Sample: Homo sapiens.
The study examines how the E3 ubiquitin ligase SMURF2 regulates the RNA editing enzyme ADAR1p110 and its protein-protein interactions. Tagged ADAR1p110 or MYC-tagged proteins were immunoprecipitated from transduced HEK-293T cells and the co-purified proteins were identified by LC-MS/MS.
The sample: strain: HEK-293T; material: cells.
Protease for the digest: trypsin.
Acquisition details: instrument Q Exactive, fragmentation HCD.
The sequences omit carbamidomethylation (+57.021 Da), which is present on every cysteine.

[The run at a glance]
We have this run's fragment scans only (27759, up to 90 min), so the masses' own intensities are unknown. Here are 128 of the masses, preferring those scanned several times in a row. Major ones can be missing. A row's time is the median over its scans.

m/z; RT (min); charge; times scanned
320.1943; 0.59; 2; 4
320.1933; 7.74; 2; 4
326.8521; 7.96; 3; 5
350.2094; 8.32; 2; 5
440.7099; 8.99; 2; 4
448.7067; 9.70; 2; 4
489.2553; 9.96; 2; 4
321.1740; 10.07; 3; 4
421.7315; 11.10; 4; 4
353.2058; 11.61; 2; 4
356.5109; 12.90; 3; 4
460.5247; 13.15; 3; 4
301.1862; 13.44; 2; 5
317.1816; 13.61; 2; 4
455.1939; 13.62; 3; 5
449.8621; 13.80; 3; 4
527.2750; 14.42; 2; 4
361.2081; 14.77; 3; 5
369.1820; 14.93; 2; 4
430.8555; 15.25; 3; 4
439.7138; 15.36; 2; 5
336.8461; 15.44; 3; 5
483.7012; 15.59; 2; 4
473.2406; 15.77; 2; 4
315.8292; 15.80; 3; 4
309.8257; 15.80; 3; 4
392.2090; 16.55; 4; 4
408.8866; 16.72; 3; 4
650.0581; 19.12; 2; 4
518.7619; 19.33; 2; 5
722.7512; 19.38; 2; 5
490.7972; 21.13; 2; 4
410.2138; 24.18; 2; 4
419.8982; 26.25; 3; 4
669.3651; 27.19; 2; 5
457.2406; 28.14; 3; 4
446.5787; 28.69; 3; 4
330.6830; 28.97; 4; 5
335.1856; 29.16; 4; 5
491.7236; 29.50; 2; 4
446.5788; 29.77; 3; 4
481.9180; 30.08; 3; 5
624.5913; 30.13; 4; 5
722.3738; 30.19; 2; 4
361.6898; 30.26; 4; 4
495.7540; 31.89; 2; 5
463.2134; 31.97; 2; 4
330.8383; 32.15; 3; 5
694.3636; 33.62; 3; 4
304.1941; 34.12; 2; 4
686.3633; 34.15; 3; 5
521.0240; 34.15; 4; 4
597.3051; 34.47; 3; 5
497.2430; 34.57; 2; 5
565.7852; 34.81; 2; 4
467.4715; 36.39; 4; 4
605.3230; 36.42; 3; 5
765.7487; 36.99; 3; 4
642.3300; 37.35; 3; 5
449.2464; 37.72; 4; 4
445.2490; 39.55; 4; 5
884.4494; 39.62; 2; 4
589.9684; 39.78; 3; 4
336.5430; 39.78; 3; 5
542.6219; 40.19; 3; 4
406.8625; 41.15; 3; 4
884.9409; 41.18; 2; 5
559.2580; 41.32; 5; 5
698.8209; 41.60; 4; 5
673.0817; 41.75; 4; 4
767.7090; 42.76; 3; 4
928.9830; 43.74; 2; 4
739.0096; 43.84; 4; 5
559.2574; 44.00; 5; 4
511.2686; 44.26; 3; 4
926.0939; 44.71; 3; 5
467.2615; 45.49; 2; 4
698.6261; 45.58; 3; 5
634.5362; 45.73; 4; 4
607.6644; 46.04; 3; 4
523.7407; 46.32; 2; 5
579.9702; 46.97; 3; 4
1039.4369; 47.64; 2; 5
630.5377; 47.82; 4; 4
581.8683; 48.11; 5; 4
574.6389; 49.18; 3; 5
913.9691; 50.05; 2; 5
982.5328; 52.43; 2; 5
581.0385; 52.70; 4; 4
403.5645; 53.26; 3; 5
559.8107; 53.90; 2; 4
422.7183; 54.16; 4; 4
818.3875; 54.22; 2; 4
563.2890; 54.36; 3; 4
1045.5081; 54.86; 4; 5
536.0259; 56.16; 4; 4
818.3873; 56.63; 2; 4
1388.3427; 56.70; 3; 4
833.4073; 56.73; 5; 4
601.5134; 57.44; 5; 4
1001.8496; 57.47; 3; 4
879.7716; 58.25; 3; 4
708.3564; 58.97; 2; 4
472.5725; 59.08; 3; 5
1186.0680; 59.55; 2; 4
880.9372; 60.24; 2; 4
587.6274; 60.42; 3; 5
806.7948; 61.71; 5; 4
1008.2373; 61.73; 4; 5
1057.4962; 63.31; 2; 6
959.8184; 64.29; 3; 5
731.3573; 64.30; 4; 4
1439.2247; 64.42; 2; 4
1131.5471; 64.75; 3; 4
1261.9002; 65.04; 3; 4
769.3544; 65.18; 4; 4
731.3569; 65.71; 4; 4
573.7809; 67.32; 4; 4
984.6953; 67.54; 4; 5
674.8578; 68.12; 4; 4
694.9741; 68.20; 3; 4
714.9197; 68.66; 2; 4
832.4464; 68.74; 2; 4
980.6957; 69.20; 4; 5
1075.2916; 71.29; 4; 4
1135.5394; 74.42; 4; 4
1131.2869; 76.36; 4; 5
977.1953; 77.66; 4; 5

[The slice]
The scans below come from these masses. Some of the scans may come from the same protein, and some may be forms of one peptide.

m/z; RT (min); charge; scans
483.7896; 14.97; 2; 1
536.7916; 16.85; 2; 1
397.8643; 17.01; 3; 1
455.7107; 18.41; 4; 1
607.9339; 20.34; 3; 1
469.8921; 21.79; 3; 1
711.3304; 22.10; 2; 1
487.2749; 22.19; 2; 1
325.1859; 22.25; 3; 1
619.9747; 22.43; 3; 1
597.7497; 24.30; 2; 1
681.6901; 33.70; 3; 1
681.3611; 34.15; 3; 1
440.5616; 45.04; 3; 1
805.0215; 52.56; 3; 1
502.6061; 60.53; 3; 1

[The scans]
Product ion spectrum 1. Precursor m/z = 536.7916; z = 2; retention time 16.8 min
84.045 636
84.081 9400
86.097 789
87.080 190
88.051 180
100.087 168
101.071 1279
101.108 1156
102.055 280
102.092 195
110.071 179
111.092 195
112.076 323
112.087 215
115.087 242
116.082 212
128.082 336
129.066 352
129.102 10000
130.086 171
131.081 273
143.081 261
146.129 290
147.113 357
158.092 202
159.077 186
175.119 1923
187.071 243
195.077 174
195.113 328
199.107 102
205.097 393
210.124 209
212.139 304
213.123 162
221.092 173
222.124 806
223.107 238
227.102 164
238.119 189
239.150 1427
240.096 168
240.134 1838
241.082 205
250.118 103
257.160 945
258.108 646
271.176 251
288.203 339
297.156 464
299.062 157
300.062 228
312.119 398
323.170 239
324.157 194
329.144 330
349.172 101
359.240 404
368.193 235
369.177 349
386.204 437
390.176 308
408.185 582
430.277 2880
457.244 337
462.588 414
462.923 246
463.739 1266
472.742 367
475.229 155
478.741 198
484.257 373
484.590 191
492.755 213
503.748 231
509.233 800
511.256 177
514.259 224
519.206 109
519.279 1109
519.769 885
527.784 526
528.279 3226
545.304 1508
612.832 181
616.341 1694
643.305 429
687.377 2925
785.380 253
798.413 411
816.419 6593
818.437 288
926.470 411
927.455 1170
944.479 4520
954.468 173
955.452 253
Fragment ions: 84.081: K-NH3 immonium, 944.479: y8, 528.279: b5, 175.119: y1, 616.341: y5, 545.304: y4, 101.071: Q immonium, 463.739: y8-H2O 2+, 927.455: y8-NH3, 101.108: a1, 86.097: L/I immonium, 84.045: E-H2O immonium, 527.784: parent-H2O 2+, 926.470: y8-H2O, 472.742: y8 2+, 288.203: y2, 457.244: b4, 329.144: internal-DNV, 102.055: E immonium, 785.380: b7, 271.176: y2-NH3, 112.087: R-NH3 immonium, 158.092: y1-NH3, 511.256: b5-NH3, 227.102: b2-NH3
Interpretation: KDNVAEQLR (prob. 0.98)

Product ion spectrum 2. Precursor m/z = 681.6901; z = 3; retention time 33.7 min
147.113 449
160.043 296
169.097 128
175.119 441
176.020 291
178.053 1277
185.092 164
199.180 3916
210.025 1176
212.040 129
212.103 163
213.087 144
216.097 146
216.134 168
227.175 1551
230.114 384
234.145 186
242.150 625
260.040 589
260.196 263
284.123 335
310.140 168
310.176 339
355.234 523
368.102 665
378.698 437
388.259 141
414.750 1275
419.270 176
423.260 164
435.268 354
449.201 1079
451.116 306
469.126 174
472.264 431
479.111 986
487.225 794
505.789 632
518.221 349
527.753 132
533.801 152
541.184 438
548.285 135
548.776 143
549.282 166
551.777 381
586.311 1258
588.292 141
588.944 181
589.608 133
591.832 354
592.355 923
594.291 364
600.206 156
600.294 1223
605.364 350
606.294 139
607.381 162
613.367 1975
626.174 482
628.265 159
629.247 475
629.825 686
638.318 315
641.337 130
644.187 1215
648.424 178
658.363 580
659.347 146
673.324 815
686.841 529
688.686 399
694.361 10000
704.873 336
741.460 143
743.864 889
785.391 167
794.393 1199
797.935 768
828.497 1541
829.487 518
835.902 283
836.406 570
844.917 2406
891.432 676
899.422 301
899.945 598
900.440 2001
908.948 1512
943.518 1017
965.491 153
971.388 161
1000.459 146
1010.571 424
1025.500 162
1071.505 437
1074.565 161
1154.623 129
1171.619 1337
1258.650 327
Fragment ions: 199.180: a2, 844.917: y15 2+, 900.440: y16-NH3 2+, 613.367: y5, 227.175: b2, 828.497: y7, 908.948: y16 2+, 1171.619: y10, 414.750: y7 2+, 586.311: y10 2+, 794.393: y14 2+, 943.518: y8, 743.864: y13 2+, 629.825: y11 2+, 242.150: internal-LQ, 899.945: y16-H2O 2+, 836.406: y15-NH3 2+, 686.841: y12 2+, 355.234: b3, 147.113: y1, 472.264: y8 2+, 230.114: internal-QT, 1258.650: y11, 835.902: y15-H2O 2+, 260.196: y2, 216.134: internal-SK, 785.391: y14-H2O 2+, 185.092: internal-SP, 212.103: internal-QT-H2O, 1074.565: y9, 965.491: y17 2+, 216.097: internal-TN, 741.460: y6, 388.259: y3
Interpretation: LLQTTNNSPMN[Deamidated]SKPQQIK (prob. 0.99)

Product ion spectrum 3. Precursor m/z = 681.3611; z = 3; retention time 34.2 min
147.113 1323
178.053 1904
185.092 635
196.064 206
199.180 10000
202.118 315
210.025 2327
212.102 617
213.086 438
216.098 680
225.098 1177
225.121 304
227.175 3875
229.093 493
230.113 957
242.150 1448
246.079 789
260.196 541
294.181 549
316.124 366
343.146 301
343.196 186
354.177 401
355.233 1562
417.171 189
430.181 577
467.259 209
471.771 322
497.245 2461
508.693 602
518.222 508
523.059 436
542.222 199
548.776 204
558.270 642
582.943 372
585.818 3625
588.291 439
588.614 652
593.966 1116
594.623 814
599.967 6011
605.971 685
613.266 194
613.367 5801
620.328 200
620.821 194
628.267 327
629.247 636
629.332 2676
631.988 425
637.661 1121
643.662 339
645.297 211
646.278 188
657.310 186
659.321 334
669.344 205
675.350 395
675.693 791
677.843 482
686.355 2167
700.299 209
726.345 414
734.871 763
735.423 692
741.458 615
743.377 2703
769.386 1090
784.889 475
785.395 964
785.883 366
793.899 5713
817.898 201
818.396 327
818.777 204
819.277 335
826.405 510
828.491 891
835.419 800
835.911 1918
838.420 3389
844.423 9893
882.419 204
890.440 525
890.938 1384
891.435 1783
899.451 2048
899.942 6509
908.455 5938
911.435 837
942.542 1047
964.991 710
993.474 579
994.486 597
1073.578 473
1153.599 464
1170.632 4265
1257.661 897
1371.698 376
Against scan 2, this peptide measures about 0.99 Da lighter. Recurring here: that scan's b2, b3, y1, y2, y5, y6 and y7. Shifted by that mass, divided by the ion's charge: that scan's y8 to 942.542, y8 2+ to 471.771, y9 to 1073.578, y10 to 1170.632, y10 2+ to 585.818.
Fragment ions: 199.180: a2, 844.423: y15 2+, 899.942: y16-NH3 2+, 908.455: y16 2+, 613.367: y5, 793.899: y14 2+, 1170.632: y10, 227.175: b2, 585.818: y10 2+, 743.377: y13 2+, 629.332: y11 2+, 686.355: y12 2+, 899.451: y16-H2O 2+, 835.911: y15-NH3 2+, 355.233: b3, 242.150: internal-LQ, 147.113: y1, 942.542: y8, 785.395: y14-NH3 2+, 230.113: internal-QT, 1257.661: y11, 828.491: y7, 835.419: y15-H2O 2+, 734.871: y13-NH3 2+, 964.991: y17 2+, 605.971: y16 3+, 216.098: internal-TN, 558.270: internal-PMNSK, 185.092: internal-SP, 212.102: internal-QT-H2O, 741.458: y6, 260.196: y2, 229.093: internal-NN, 677.843: y12-NH3 2+, 784.889: y14-H2O 2+, 1073.578: y9, 1153.599: y10-NH3, 354.177: internal-PQQ, 675.350: parent-H2O 3+, 1371.698: y12, 316.124: internal-NNS, 643.662: y17 3+, 471.771: y8 2+, 202.118: internal-QT-CO, 467.259: internal-PQQI, 620.328: y11-H2O 2+, 620.821: y11-NH3 2+, 417.171: internal-TNNS, 343.196: internal-LQT
Interpretation: LLQTTNNSPMNSKPQQIK (prob. 0.99)

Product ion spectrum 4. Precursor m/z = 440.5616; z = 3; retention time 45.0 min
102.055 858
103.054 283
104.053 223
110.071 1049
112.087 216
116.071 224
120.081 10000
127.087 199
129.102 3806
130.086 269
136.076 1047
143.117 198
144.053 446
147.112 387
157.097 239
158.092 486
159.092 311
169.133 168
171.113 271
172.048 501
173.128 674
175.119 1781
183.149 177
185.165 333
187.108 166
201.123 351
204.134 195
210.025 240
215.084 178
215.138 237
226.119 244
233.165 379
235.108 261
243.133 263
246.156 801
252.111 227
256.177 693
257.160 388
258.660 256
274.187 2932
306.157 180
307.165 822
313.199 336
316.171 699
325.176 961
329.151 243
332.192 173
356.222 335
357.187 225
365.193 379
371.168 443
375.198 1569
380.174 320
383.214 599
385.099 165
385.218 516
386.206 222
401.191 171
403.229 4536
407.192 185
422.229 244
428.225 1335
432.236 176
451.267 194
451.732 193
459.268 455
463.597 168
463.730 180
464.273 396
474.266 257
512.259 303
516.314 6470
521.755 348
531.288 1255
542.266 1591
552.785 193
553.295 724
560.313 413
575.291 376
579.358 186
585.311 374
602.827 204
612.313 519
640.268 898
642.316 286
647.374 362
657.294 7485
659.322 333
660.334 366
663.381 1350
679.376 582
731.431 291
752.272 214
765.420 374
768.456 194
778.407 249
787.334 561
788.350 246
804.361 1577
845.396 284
Fragment ions: 120.081: b2-NH3 2+, 657.294: b6, 516.314: y4, 403.229: y3, 129.102: internal-VG-CO, 274.187: y2, 175.119: y1, 542.266: b5, 804.361: b7, 663.381: y5, 428.225: b4, 640.268: b6-NH3, 102.055: E immonium, 256.177: b2, 787.334: b7-NH3, 385.218: y3-H2O, 158.092: y1-NH3, 257.160: y2-NH3, 660.334: parent 2+, 313.199: b3, 243.133: internal-LE, 258.660: y4 2+, 778.407: y6, 329.151: b6 2+, 157.097: internal-VG, 215.138: internal-LE-CO, 386.206: y3-NH3, 112.087: R-NH3 immonium, 332.192: y5 2+
Interpretation: RVGDNDFLEVR (prob. 0.99)

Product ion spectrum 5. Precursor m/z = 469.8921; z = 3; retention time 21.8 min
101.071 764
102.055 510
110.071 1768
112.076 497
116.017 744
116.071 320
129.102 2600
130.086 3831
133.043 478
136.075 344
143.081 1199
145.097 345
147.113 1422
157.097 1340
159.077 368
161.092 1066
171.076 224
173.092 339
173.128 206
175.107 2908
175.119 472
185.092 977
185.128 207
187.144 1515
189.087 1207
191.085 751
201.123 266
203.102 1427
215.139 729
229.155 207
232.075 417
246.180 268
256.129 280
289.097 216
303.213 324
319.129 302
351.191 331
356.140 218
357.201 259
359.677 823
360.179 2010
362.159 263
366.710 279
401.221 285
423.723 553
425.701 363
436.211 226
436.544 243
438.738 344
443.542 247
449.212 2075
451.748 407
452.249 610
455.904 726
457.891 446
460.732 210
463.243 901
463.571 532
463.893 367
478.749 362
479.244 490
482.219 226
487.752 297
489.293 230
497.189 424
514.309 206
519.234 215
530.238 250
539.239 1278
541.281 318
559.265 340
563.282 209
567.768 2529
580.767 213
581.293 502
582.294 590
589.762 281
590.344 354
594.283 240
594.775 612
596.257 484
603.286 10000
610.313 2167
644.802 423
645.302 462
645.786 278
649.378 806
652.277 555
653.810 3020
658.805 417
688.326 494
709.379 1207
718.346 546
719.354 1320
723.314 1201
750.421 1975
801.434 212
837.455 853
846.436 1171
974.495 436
Fragment ions: 603.286: y9 2+, 130.086: y1-NH3, 653.810: y10 2+, 175.107: a2, 129.102: y1-H2O, 567.768: y8 2+, 610.313: y4, 110.071: H immonium, 203.102: b2, 147.113: y1, 709.379: y5, 846.436: y6, 185.092: b2-H2O, 463.243: y3, 101.071: Q immonium, 594.775: y9-NH3 2+, 423.723: y6 2+, 479.244: y7-NH3 2+, 133.043: C(cam) immonium, 645.302: y10-NH3 2+, 974.495: y7, 497.189: internal-ACQH, 644.802: y10-H2O 2+, 232.075: internal-AC, 145.097: internal-TA-CO, 173.092: internal-TA, 303.213: y2, 487.752: y7 2+, 256.129: b3-H2O, 436.544: y10 3+ isotope, 436.211: y10 3+, 289.097: internal-CQ
Interpretation: TTACQHVFCRK (prob. 0.99)
Another precursor seems to contribute: SMHEFSAK (2+, m/z 468.72): 356.140: b3, 452.249: y4, 581.293: y5, 718.346: y6

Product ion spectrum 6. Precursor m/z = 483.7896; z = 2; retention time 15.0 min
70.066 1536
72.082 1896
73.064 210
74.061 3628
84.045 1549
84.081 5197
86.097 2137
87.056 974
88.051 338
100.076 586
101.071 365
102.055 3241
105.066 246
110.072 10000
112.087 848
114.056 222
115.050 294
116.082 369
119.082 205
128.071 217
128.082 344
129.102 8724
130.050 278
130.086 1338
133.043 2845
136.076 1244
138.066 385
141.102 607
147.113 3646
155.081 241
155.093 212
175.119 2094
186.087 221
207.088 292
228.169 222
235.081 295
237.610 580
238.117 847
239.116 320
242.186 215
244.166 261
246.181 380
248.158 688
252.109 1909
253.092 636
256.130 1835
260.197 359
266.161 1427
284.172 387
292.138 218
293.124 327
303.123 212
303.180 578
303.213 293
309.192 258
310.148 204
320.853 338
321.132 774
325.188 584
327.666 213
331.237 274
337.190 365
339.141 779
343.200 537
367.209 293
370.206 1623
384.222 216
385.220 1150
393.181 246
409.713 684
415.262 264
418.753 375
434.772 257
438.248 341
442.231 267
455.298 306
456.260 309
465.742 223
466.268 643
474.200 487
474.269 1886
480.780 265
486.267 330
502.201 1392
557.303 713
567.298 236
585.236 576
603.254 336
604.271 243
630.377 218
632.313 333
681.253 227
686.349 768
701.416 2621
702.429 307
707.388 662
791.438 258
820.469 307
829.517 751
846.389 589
Fragment ions: 110.072: H immonium, 129.102: y1-H2O, 84.081: K-NH3 immonium, 147.113: y1, 102.055: E immonium, 701.416: y7, 86.097: L/I immonium, 72.082: V immonium, 84.045: E-H2O immonium, 266.161: b2, 130.086: y1-NH3, 829.517: y8, 707.388: b7, 260.197: y2, 820.469: b8, 331.237: y3, 415.262: y8 2+, 630.377: y6, 242.186: y2-H2O
Interpretation: HKAAEVALK (prob. 0.98)

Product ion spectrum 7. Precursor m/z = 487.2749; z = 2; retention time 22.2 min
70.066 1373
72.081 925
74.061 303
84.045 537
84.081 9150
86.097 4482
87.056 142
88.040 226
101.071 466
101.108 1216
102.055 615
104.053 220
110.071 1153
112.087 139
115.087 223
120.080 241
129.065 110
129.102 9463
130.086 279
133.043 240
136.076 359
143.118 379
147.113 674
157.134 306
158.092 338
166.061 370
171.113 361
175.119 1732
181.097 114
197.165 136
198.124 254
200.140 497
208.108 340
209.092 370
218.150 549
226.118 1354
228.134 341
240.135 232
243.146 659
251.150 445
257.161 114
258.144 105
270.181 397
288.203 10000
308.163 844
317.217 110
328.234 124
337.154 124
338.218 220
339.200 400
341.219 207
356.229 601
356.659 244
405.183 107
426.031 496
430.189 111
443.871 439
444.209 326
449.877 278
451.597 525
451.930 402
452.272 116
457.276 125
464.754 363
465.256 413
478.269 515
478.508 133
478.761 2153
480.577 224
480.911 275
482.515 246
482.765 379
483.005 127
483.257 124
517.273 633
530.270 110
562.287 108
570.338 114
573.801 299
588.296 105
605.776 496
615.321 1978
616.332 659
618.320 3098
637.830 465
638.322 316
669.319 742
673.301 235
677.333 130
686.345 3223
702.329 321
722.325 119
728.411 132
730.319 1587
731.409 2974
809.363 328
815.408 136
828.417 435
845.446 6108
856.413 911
Fragment ions: 288.203: y2, 84.081: K-NH3 immonium, 845.446: y7, 86.097: L/I immonium, 686.345: b6, 618.320: y5, 731.409: y6, 478.761: parent-NH3 2+, 175.119: y1, 226.118: b2-NH3, 101.108: a1, 669.319: b6-NH3, 243.146: b2, 517.273: y4, 356.229: b3, 478.269: parent-H2O 2+, 200.140: internal-NI-CO, 828.417: y7-NH3, 339.200: b3-NH3, 228.134: internal-NI, 158.092: y1-NH3, 444.209: internal-ITND, 74.061: T immonium, 88.040: D immonium, 338.218: b3-H2O, 87.056: N immonium, 112.087: R-NH3 immonium, 457.276: b4, 328.234: a3
Interpretation: KNITNDIR (prob. 0.99)

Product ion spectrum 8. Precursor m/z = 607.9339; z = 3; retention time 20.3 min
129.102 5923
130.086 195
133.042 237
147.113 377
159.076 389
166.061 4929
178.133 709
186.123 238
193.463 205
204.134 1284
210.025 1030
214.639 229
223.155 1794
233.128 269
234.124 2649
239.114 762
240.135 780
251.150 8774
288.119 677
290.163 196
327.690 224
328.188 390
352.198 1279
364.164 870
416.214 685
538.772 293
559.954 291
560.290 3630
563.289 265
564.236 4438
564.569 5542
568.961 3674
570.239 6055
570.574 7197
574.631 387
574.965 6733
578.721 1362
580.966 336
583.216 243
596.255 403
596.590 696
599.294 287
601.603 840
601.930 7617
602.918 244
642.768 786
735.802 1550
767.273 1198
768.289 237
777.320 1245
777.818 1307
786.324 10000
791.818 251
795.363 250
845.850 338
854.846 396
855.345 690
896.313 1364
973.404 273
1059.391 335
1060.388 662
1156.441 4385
Fragment ions: no ion series assigned
Interpretation: not identified

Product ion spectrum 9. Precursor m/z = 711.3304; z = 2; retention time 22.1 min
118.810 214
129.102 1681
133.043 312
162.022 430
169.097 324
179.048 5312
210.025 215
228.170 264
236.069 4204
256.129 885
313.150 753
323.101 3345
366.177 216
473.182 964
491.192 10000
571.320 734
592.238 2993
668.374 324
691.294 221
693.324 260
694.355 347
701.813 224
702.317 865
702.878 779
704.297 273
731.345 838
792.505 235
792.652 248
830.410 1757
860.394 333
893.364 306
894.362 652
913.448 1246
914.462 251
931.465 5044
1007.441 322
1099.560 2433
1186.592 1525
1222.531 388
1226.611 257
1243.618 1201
Fragment ions: 491.192: y5, 179.048: y1, 931.465: b9, 236.069: y2, 323.101: y3, 592.238: y6, 1099.560: b11, 830.410: b8, 1186.592: b12, 913.448: b9-H2O, 1243.618: b13, 473.182: y5-H2O, 256.129: internal-PAS, 702.317: parent-H2O 2+, 731.345: b7, 313.150: internal-PASG, 571.320: b6, 169.097: internal-PA, 133.043: C(cam) immonium, 228.170: b2, 691.294: y7, 366.177: b7 2+
Interpretation: VKSQGACVTPASGC (prob. 0.98)

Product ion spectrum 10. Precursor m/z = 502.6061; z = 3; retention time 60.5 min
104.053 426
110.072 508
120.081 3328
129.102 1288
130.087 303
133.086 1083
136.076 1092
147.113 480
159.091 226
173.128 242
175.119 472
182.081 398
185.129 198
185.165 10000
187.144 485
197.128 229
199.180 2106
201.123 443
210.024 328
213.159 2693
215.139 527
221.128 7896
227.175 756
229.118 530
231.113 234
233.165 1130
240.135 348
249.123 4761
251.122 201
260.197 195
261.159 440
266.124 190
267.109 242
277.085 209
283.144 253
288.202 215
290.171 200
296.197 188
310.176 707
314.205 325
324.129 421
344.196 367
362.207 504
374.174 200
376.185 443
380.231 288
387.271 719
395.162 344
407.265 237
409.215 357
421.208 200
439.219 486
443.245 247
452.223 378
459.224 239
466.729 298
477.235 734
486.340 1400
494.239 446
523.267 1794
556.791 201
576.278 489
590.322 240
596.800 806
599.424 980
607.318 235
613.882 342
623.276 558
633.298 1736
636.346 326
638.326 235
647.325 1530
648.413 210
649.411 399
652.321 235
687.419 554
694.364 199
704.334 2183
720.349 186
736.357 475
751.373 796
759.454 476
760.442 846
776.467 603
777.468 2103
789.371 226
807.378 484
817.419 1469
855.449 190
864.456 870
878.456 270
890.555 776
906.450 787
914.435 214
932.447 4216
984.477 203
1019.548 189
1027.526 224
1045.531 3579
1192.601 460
Fragment ions: 185.165: a2, 221.128: internal-TF-CO, 249.123: internal-TF, 932.447: y8, 1045.531: y9, 120.081: F immonium, 213.159: b2, 704.334: y6, 523.267: y9 2+, 633.298: y5, 647.325: y11 2+, 817.419: y7, 233.165: internal-FI-CO, 136.076: Y immonium, 596.800: y10 2+, 477.235: internal-TFID, 310.176: y2, 229.118: internal-ID, 215.139: internal-IT, 110.072: H immonium, 362.207: internal-ITF, 576.278: y4, 439.219: y3, 187.144: internal-IT-CO, 1192.601: y10, 201.123: internal-ID-CO, 376.185: internal-FID, 261.159: internal-FI, 324.129: internal-GHE, 182.081: y1, 452.223: internal-GHEK, 344.196: internal-ITF-H2O, 409.215: y7 2+, 314.205: b3, 466.729: y8 2+, 267.109: internal-HE, 638.326: y11-H2O 2+, 231.113: internal-TF-H2O, 197.128: internal-IT-H2O, 1027.526: y9-H2O, 914.435: y8-H2O, 421.208: y3-H2O, 185.129: internal-LA, 266.124: internal-AGH, 296.197: b3-H2O
Interpretation: VITFIDLAGHEKY (prob. 0.99)

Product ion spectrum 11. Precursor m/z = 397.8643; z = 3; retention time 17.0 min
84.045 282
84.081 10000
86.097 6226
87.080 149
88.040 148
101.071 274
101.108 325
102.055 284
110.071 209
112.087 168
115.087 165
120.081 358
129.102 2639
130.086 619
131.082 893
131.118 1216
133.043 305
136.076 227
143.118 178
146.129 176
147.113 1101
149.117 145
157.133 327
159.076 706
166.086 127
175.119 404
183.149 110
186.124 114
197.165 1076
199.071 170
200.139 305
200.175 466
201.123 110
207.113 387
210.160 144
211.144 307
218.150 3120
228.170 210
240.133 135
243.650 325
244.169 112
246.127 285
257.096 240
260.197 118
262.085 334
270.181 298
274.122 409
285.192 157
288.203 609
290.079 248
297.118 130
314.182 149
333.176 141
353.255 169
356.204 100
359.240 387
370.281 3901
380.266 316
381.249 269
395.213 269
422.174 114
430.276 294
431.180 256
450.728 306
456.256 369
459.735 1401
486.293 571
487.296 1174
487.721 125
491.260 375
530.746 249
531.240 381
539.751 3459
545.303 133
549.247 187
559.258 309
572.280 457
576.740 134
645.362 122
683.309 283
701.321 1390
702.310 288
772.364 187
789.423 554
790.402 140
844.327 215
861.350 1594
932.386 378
Fragment ions: 84.081: K-NH3 immonium, 86.097: L/I immonium, 539.751: y9 2+, 218.150: y2, 129.102: y1-H2O, 459.735: y8 2+, 147.113: y1, 130.086: y1-NH3, 789.423: y7, 274.122: b2, 531.240: y9-NH3 2+, 101.108: K immonium, 450.728: y8-H2O 2+, 200.139: y2-H2O, 133.043: C(cam) immonium, 246.127: a2, 102.055: E immonium, 84.045: E-H2O immonium, 395.213: y7 2+, 530.746: y9-H2O 2+, 112.087: R-NH3 immonium, 88.040: D immonium, 333.176: y3, 487.721: b8 2+, 201.123: y2-NH3
Interpretation: LCESNRVDAK (prob. 0.99)

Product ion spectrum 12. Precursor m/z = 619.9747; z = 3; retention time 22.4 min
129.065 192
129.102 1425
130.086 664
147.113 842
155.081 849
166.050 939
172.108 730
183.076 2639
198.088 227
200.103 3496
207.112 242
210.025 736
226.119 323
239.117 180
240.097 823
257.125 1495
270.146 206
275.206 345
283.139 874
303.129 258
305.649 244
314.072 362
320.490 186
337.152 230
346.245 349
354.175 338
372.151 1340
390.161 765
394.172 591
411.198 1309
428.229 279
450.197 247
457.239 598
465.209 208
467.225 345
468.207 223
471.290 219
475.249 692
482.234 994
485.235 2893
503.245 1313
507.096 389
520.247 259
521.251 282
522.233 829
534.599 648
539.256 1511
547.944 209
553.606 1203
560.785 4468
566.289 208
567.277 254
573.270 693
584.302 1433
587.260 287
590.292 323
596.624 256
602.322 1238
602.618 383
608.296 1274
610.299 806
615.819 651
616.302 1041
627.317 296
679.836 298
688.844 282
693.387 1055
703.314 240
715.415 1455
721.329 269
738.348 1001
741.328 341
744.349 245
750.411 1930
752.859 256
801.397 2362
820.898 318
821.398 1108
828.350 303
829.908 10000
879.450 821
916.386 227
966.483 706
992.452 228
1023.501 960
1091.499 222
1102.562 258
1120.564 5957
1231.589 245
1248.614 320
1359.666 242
Fragment ions: 829.908: y16 2+, 1120.564: y11, 560.785: y11 2+, 200.103: b2, 183.076: b2-NH3, 801.397: y15 2+, 750.411: y7, 257.125: b3, 129.102: y1-H2O, 503.245: y10-H2O 2+, 411.198: internal-QGPQ, 553.606: y16 3+, 821.398: y16-NH3 2+, 693.387: y6, 616.302: y12-NH3 2+, 738.348: b7, 482.234: b5, 1023.501: y10, 283.139: internal-QGP, 155.081: internal-GP, 147.113: y1, 240.097: b3-NH3, 879.450: y8, 610.299: b6, 172.108: a2, 966.483: y9, 130.086: y1-NH3, 615.819: y12-H2O 2+, 534.599: y15 3+, 346.245: y3, 275.206: y2, 354.175: b4, 226.119: internal-PQ, 1248.614: y12, 820.898: y16-H2O 2+, 679.836: y13-H2O 2+, 688.844: y13 2+, 721.329: b7-NH3, 1102.562: y11-H2O, 752.859: y14 2+, 1231.589: y12-NH3, 744.349: y14-NH3 2+, 1359.666: y13-NH3, 337.152: b4-NH3, 465.209: b5-NH3, 239.117: b3-H2O
Interpretation: AQGPQQQPGSEGPSYAKK (prob. 0.99)

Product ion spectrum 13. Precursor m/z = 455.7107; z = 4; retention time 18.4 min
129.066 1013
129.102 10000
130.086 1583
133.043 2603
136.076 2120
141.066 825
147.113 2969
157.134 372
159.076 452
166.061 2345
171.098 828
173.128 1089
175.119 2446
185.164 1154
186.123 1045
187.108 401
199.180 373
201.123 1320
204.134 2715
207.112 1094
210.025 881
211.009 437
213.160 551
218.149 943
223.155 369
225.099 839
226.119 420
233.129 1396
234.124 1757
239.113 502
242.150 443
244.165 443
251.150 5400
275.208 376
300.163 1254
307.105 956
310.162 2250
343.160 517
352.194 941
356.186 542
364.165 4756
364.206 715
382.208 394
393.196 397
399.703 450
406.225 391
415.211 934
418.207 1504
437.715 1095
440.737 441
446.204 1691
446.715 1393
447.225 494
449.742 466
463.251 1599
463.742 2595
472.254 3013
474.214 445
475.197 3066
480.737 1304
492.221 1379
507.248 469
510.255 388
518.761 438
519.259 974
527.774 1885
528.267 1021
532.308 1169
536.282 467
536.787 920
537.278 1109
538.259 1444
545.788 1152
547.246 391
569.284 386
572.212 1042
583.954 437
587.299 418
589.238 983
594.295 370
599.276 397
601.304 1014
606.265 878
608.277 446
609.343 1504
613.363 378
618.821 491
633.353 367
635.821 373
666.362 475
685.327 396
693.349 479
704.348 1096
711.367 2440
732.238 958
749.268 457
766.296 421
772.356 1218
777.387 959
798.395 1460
Fragment ions: 129.102: y1-H2O, 251.150: b2, 364.165: y3, 475.197: y4-NH3, 147.113: y1, 204.134: y2, 133.043: C(cam) immonium, 463.742: b8 2+, 136.076: Y immonium, 527.774: b9 2+, 130.086: y1-NH3, 538.259: b5, 492.221: y4, 186.123: y2-H2O, 589.238: y5-NH3, 519.259: b9-NH3 2+, 352.194: b3, 606.265: y5, 666.362: b6, 749.268: y6-NH3, 474.214: y4-H2O, 518.761: b9-H2O 2+, 766.296: y6, 187.108: y2-NH3, 599.276: b10-NH3 2+, 382.208: b7 2+, 223.155: a2
Interpretation: IHTGEKPYQCNQCGK (prob. 0.99)

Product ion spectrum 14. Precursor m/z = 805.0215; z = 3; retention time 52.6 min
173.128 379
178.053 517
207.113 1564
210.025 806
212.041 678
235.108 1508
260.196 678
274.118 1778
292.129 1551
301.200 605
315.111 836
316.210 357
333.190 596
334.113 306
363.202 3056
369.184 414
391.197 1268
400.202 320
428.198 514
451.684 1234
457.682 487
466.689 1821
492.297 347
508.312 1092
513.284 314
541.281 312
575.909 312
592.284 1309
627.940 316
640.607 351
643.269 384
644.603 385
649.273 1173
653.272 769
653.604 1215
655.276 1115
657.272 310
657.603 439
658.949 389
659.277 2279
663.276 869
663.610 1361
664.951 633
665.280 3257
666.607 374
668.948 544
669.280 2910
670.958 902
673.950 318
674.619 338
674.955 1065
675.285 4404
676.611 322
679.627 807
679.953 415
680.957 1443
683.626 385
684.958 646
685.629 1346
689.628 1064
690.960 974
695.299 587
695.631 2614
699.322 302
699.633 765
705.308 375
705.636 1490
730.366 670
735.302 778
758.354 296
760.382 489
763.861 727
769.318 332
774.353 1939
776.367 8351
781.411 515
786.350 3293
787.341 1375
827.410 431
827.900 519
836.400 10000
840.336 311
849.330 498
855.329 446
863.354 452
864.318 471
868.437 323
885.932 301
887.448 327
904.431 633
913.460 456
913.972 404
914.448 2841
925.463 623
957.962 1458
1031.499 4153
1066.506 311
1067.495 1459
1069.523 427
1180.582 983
Fragment ions: no ion series assigned
Interpretation: none found

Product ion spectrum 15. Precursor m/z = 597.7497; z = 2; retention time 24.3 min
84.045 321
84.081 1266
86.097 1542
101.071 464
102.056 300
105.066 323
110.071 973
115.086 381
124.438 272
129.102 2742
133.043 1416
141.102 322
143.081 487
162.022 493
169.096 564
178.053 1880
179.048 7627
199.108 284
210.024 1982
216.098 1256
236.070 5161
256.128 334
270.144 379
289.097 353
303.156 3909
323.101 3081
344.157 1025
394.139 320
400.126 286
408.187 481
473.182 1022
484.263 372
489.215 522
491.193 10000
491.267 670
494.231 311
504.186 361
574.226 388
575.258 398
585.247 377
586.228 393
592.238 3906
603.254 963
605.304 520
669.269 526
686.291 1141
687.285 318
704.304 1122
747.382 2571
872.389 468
Relative to scan 9, the neutral mass is about 227.16 Da lighter. Recurring here: scan 9's y1, y2, y3, y5 and y6. Shifted by that mass: that scan's b6 to 344.157 (b4 here), b7 to 504.186 (b5 here), b8 to 603.254 (b6 here), b9 to 704.304 (b7 here), b11 to 872.389 (b9 here).
Fragment ions: 491.193: y5, 179.048: y1, 236.070: y2, 592.238: y6, 323.101: y3, 133.043: C(cam) immonium, 216.098: b2, 686.291: b7-H2O, 704.304: b7, 344.157: b4, 473.182: y5-H2O, 603.254: b6, 169.096: internal-PA, 872.389: b9, 101.071: Q immonium, 575.258: a6, 586.228: b6-NH3, 574.226: y6-H2O, 270.144: internal-TPA, 585.247: b6-H2O, 504.186: b5, 289.097: internal-GAC, 256.128: internal-PAS, 141.102: internal-PA-CO, 84.045: Q-NH3 immonium, 394.139: y4, 199.108: internal-TP
Interpretation: SQGACVTPASGC (prob. 0.99)

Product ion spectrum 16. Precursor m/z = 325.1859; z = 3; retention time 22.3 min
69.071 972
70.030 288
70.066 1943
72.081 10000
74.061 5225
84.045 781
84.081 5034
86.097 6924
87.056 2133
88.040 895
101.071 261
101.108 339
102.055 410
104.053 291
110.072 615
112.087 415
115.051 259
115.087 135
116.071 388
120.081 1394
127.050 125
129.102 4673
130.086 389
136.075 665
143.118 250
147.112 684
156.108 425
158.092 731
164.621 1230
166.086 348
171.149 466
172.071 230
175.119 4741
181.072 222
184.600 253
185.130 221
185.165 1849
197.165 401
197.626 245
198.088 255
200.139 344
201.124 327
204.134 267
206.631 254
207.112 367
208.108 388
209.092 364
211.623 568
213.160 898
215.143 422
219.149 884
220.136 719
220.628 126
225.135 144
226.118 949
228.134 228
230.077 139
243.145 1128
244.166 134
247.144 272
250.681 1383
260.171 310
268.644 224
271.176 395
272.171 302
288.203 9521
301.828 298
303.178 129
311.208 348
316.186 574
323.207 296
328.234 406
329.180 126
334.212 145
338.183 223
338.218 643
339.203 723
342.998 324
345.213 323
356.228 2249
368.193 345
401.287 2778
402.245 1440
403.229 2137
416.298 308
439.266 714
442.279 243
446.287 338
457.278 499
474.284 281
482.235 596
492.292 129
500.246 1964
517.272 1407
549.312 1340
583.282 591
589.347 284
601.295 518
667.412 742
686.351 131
The same neutral mass as scan 7, in a different charge state and at about the same time. Recurring here: scan 7's b2, b3, b4, b6, y1, y2 and y4.
Fragment ions: 288.203: y2, 86.097: L/I immonium, 74.061: T immonium, 84.081: K-NH3 immonium, 175.119: y1, 356.228: b3, 403.229: y3, 87.056: N immonium, 500.246: y4-NH3, 517.272: y4, 243.145: b2, 226.118: b2-NH3, 88.040: D immonium, 158.092: y1-NH3, 339.203: b3-NH3, 220.136: b4-H2O 2+, 439.266: b4-H2O, 338.218: b3-H2O, 601.295: y5-NH3, 457.278: b4, 112.087: R-NH3 immonium, 328.234: a3, 271.176: y2-NH3, 101.108: a1, 225.135: b2-H2O, 686.351: b6, 329.180: internal-NIT, 220.628: b4-NH3 2+
Interpretation: KNITNDIR (prob. 0.99)

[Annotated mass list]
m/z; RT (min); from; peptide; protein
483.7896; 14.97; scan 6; HKAAEVALK; TARBP2
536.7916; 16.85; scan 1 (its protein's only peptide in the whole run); KDNVAEQLR; PTGR2 (rests on one peptide)
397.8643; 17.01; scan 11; LCESNRVDAK; SRP68
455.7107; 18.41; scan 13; IHTGEKPYQCNQCGK; ZKSCAN8 (or a close relative)
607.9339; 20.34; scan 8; no label; -
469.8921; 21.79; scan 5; TTACQHVFCRK; RNF138
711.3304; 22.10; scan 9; VKSQGACVTPASGC; GTPBP1
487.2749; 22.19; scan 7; KNITNDIR; GTF3C1
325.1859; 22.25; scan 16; KNITNDIR; GTF3C1
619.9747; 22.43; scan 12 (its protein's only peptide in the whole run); AQGPQQQPGSEGPSYAKK; TIMM50 (rests on one peptide)
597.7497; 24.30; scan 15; SQGACVTPASGC; GTPBP1
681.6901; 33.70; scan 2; LLQTTNNSPMN[Deamidated]SKPQQIK; GTPBP1
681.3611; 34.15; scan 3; LLQTTNNSPMNSKPQQIK; GTPBP1
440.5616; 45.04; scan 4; RVGDNDFLEVR; GTPBP1
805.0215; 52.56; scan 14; no label; -
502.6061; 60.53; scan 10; VITFIDLAGHEKY; GTPBP1

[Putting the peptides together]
- Scans 2, 3, 4, 9, 10 and 15: 5 peptides of GTP-binding protein 1 (GTPBP1, O00178). These scans cover residues 152-162, 247-259, 573-590 and 656-669 of its 669 residues.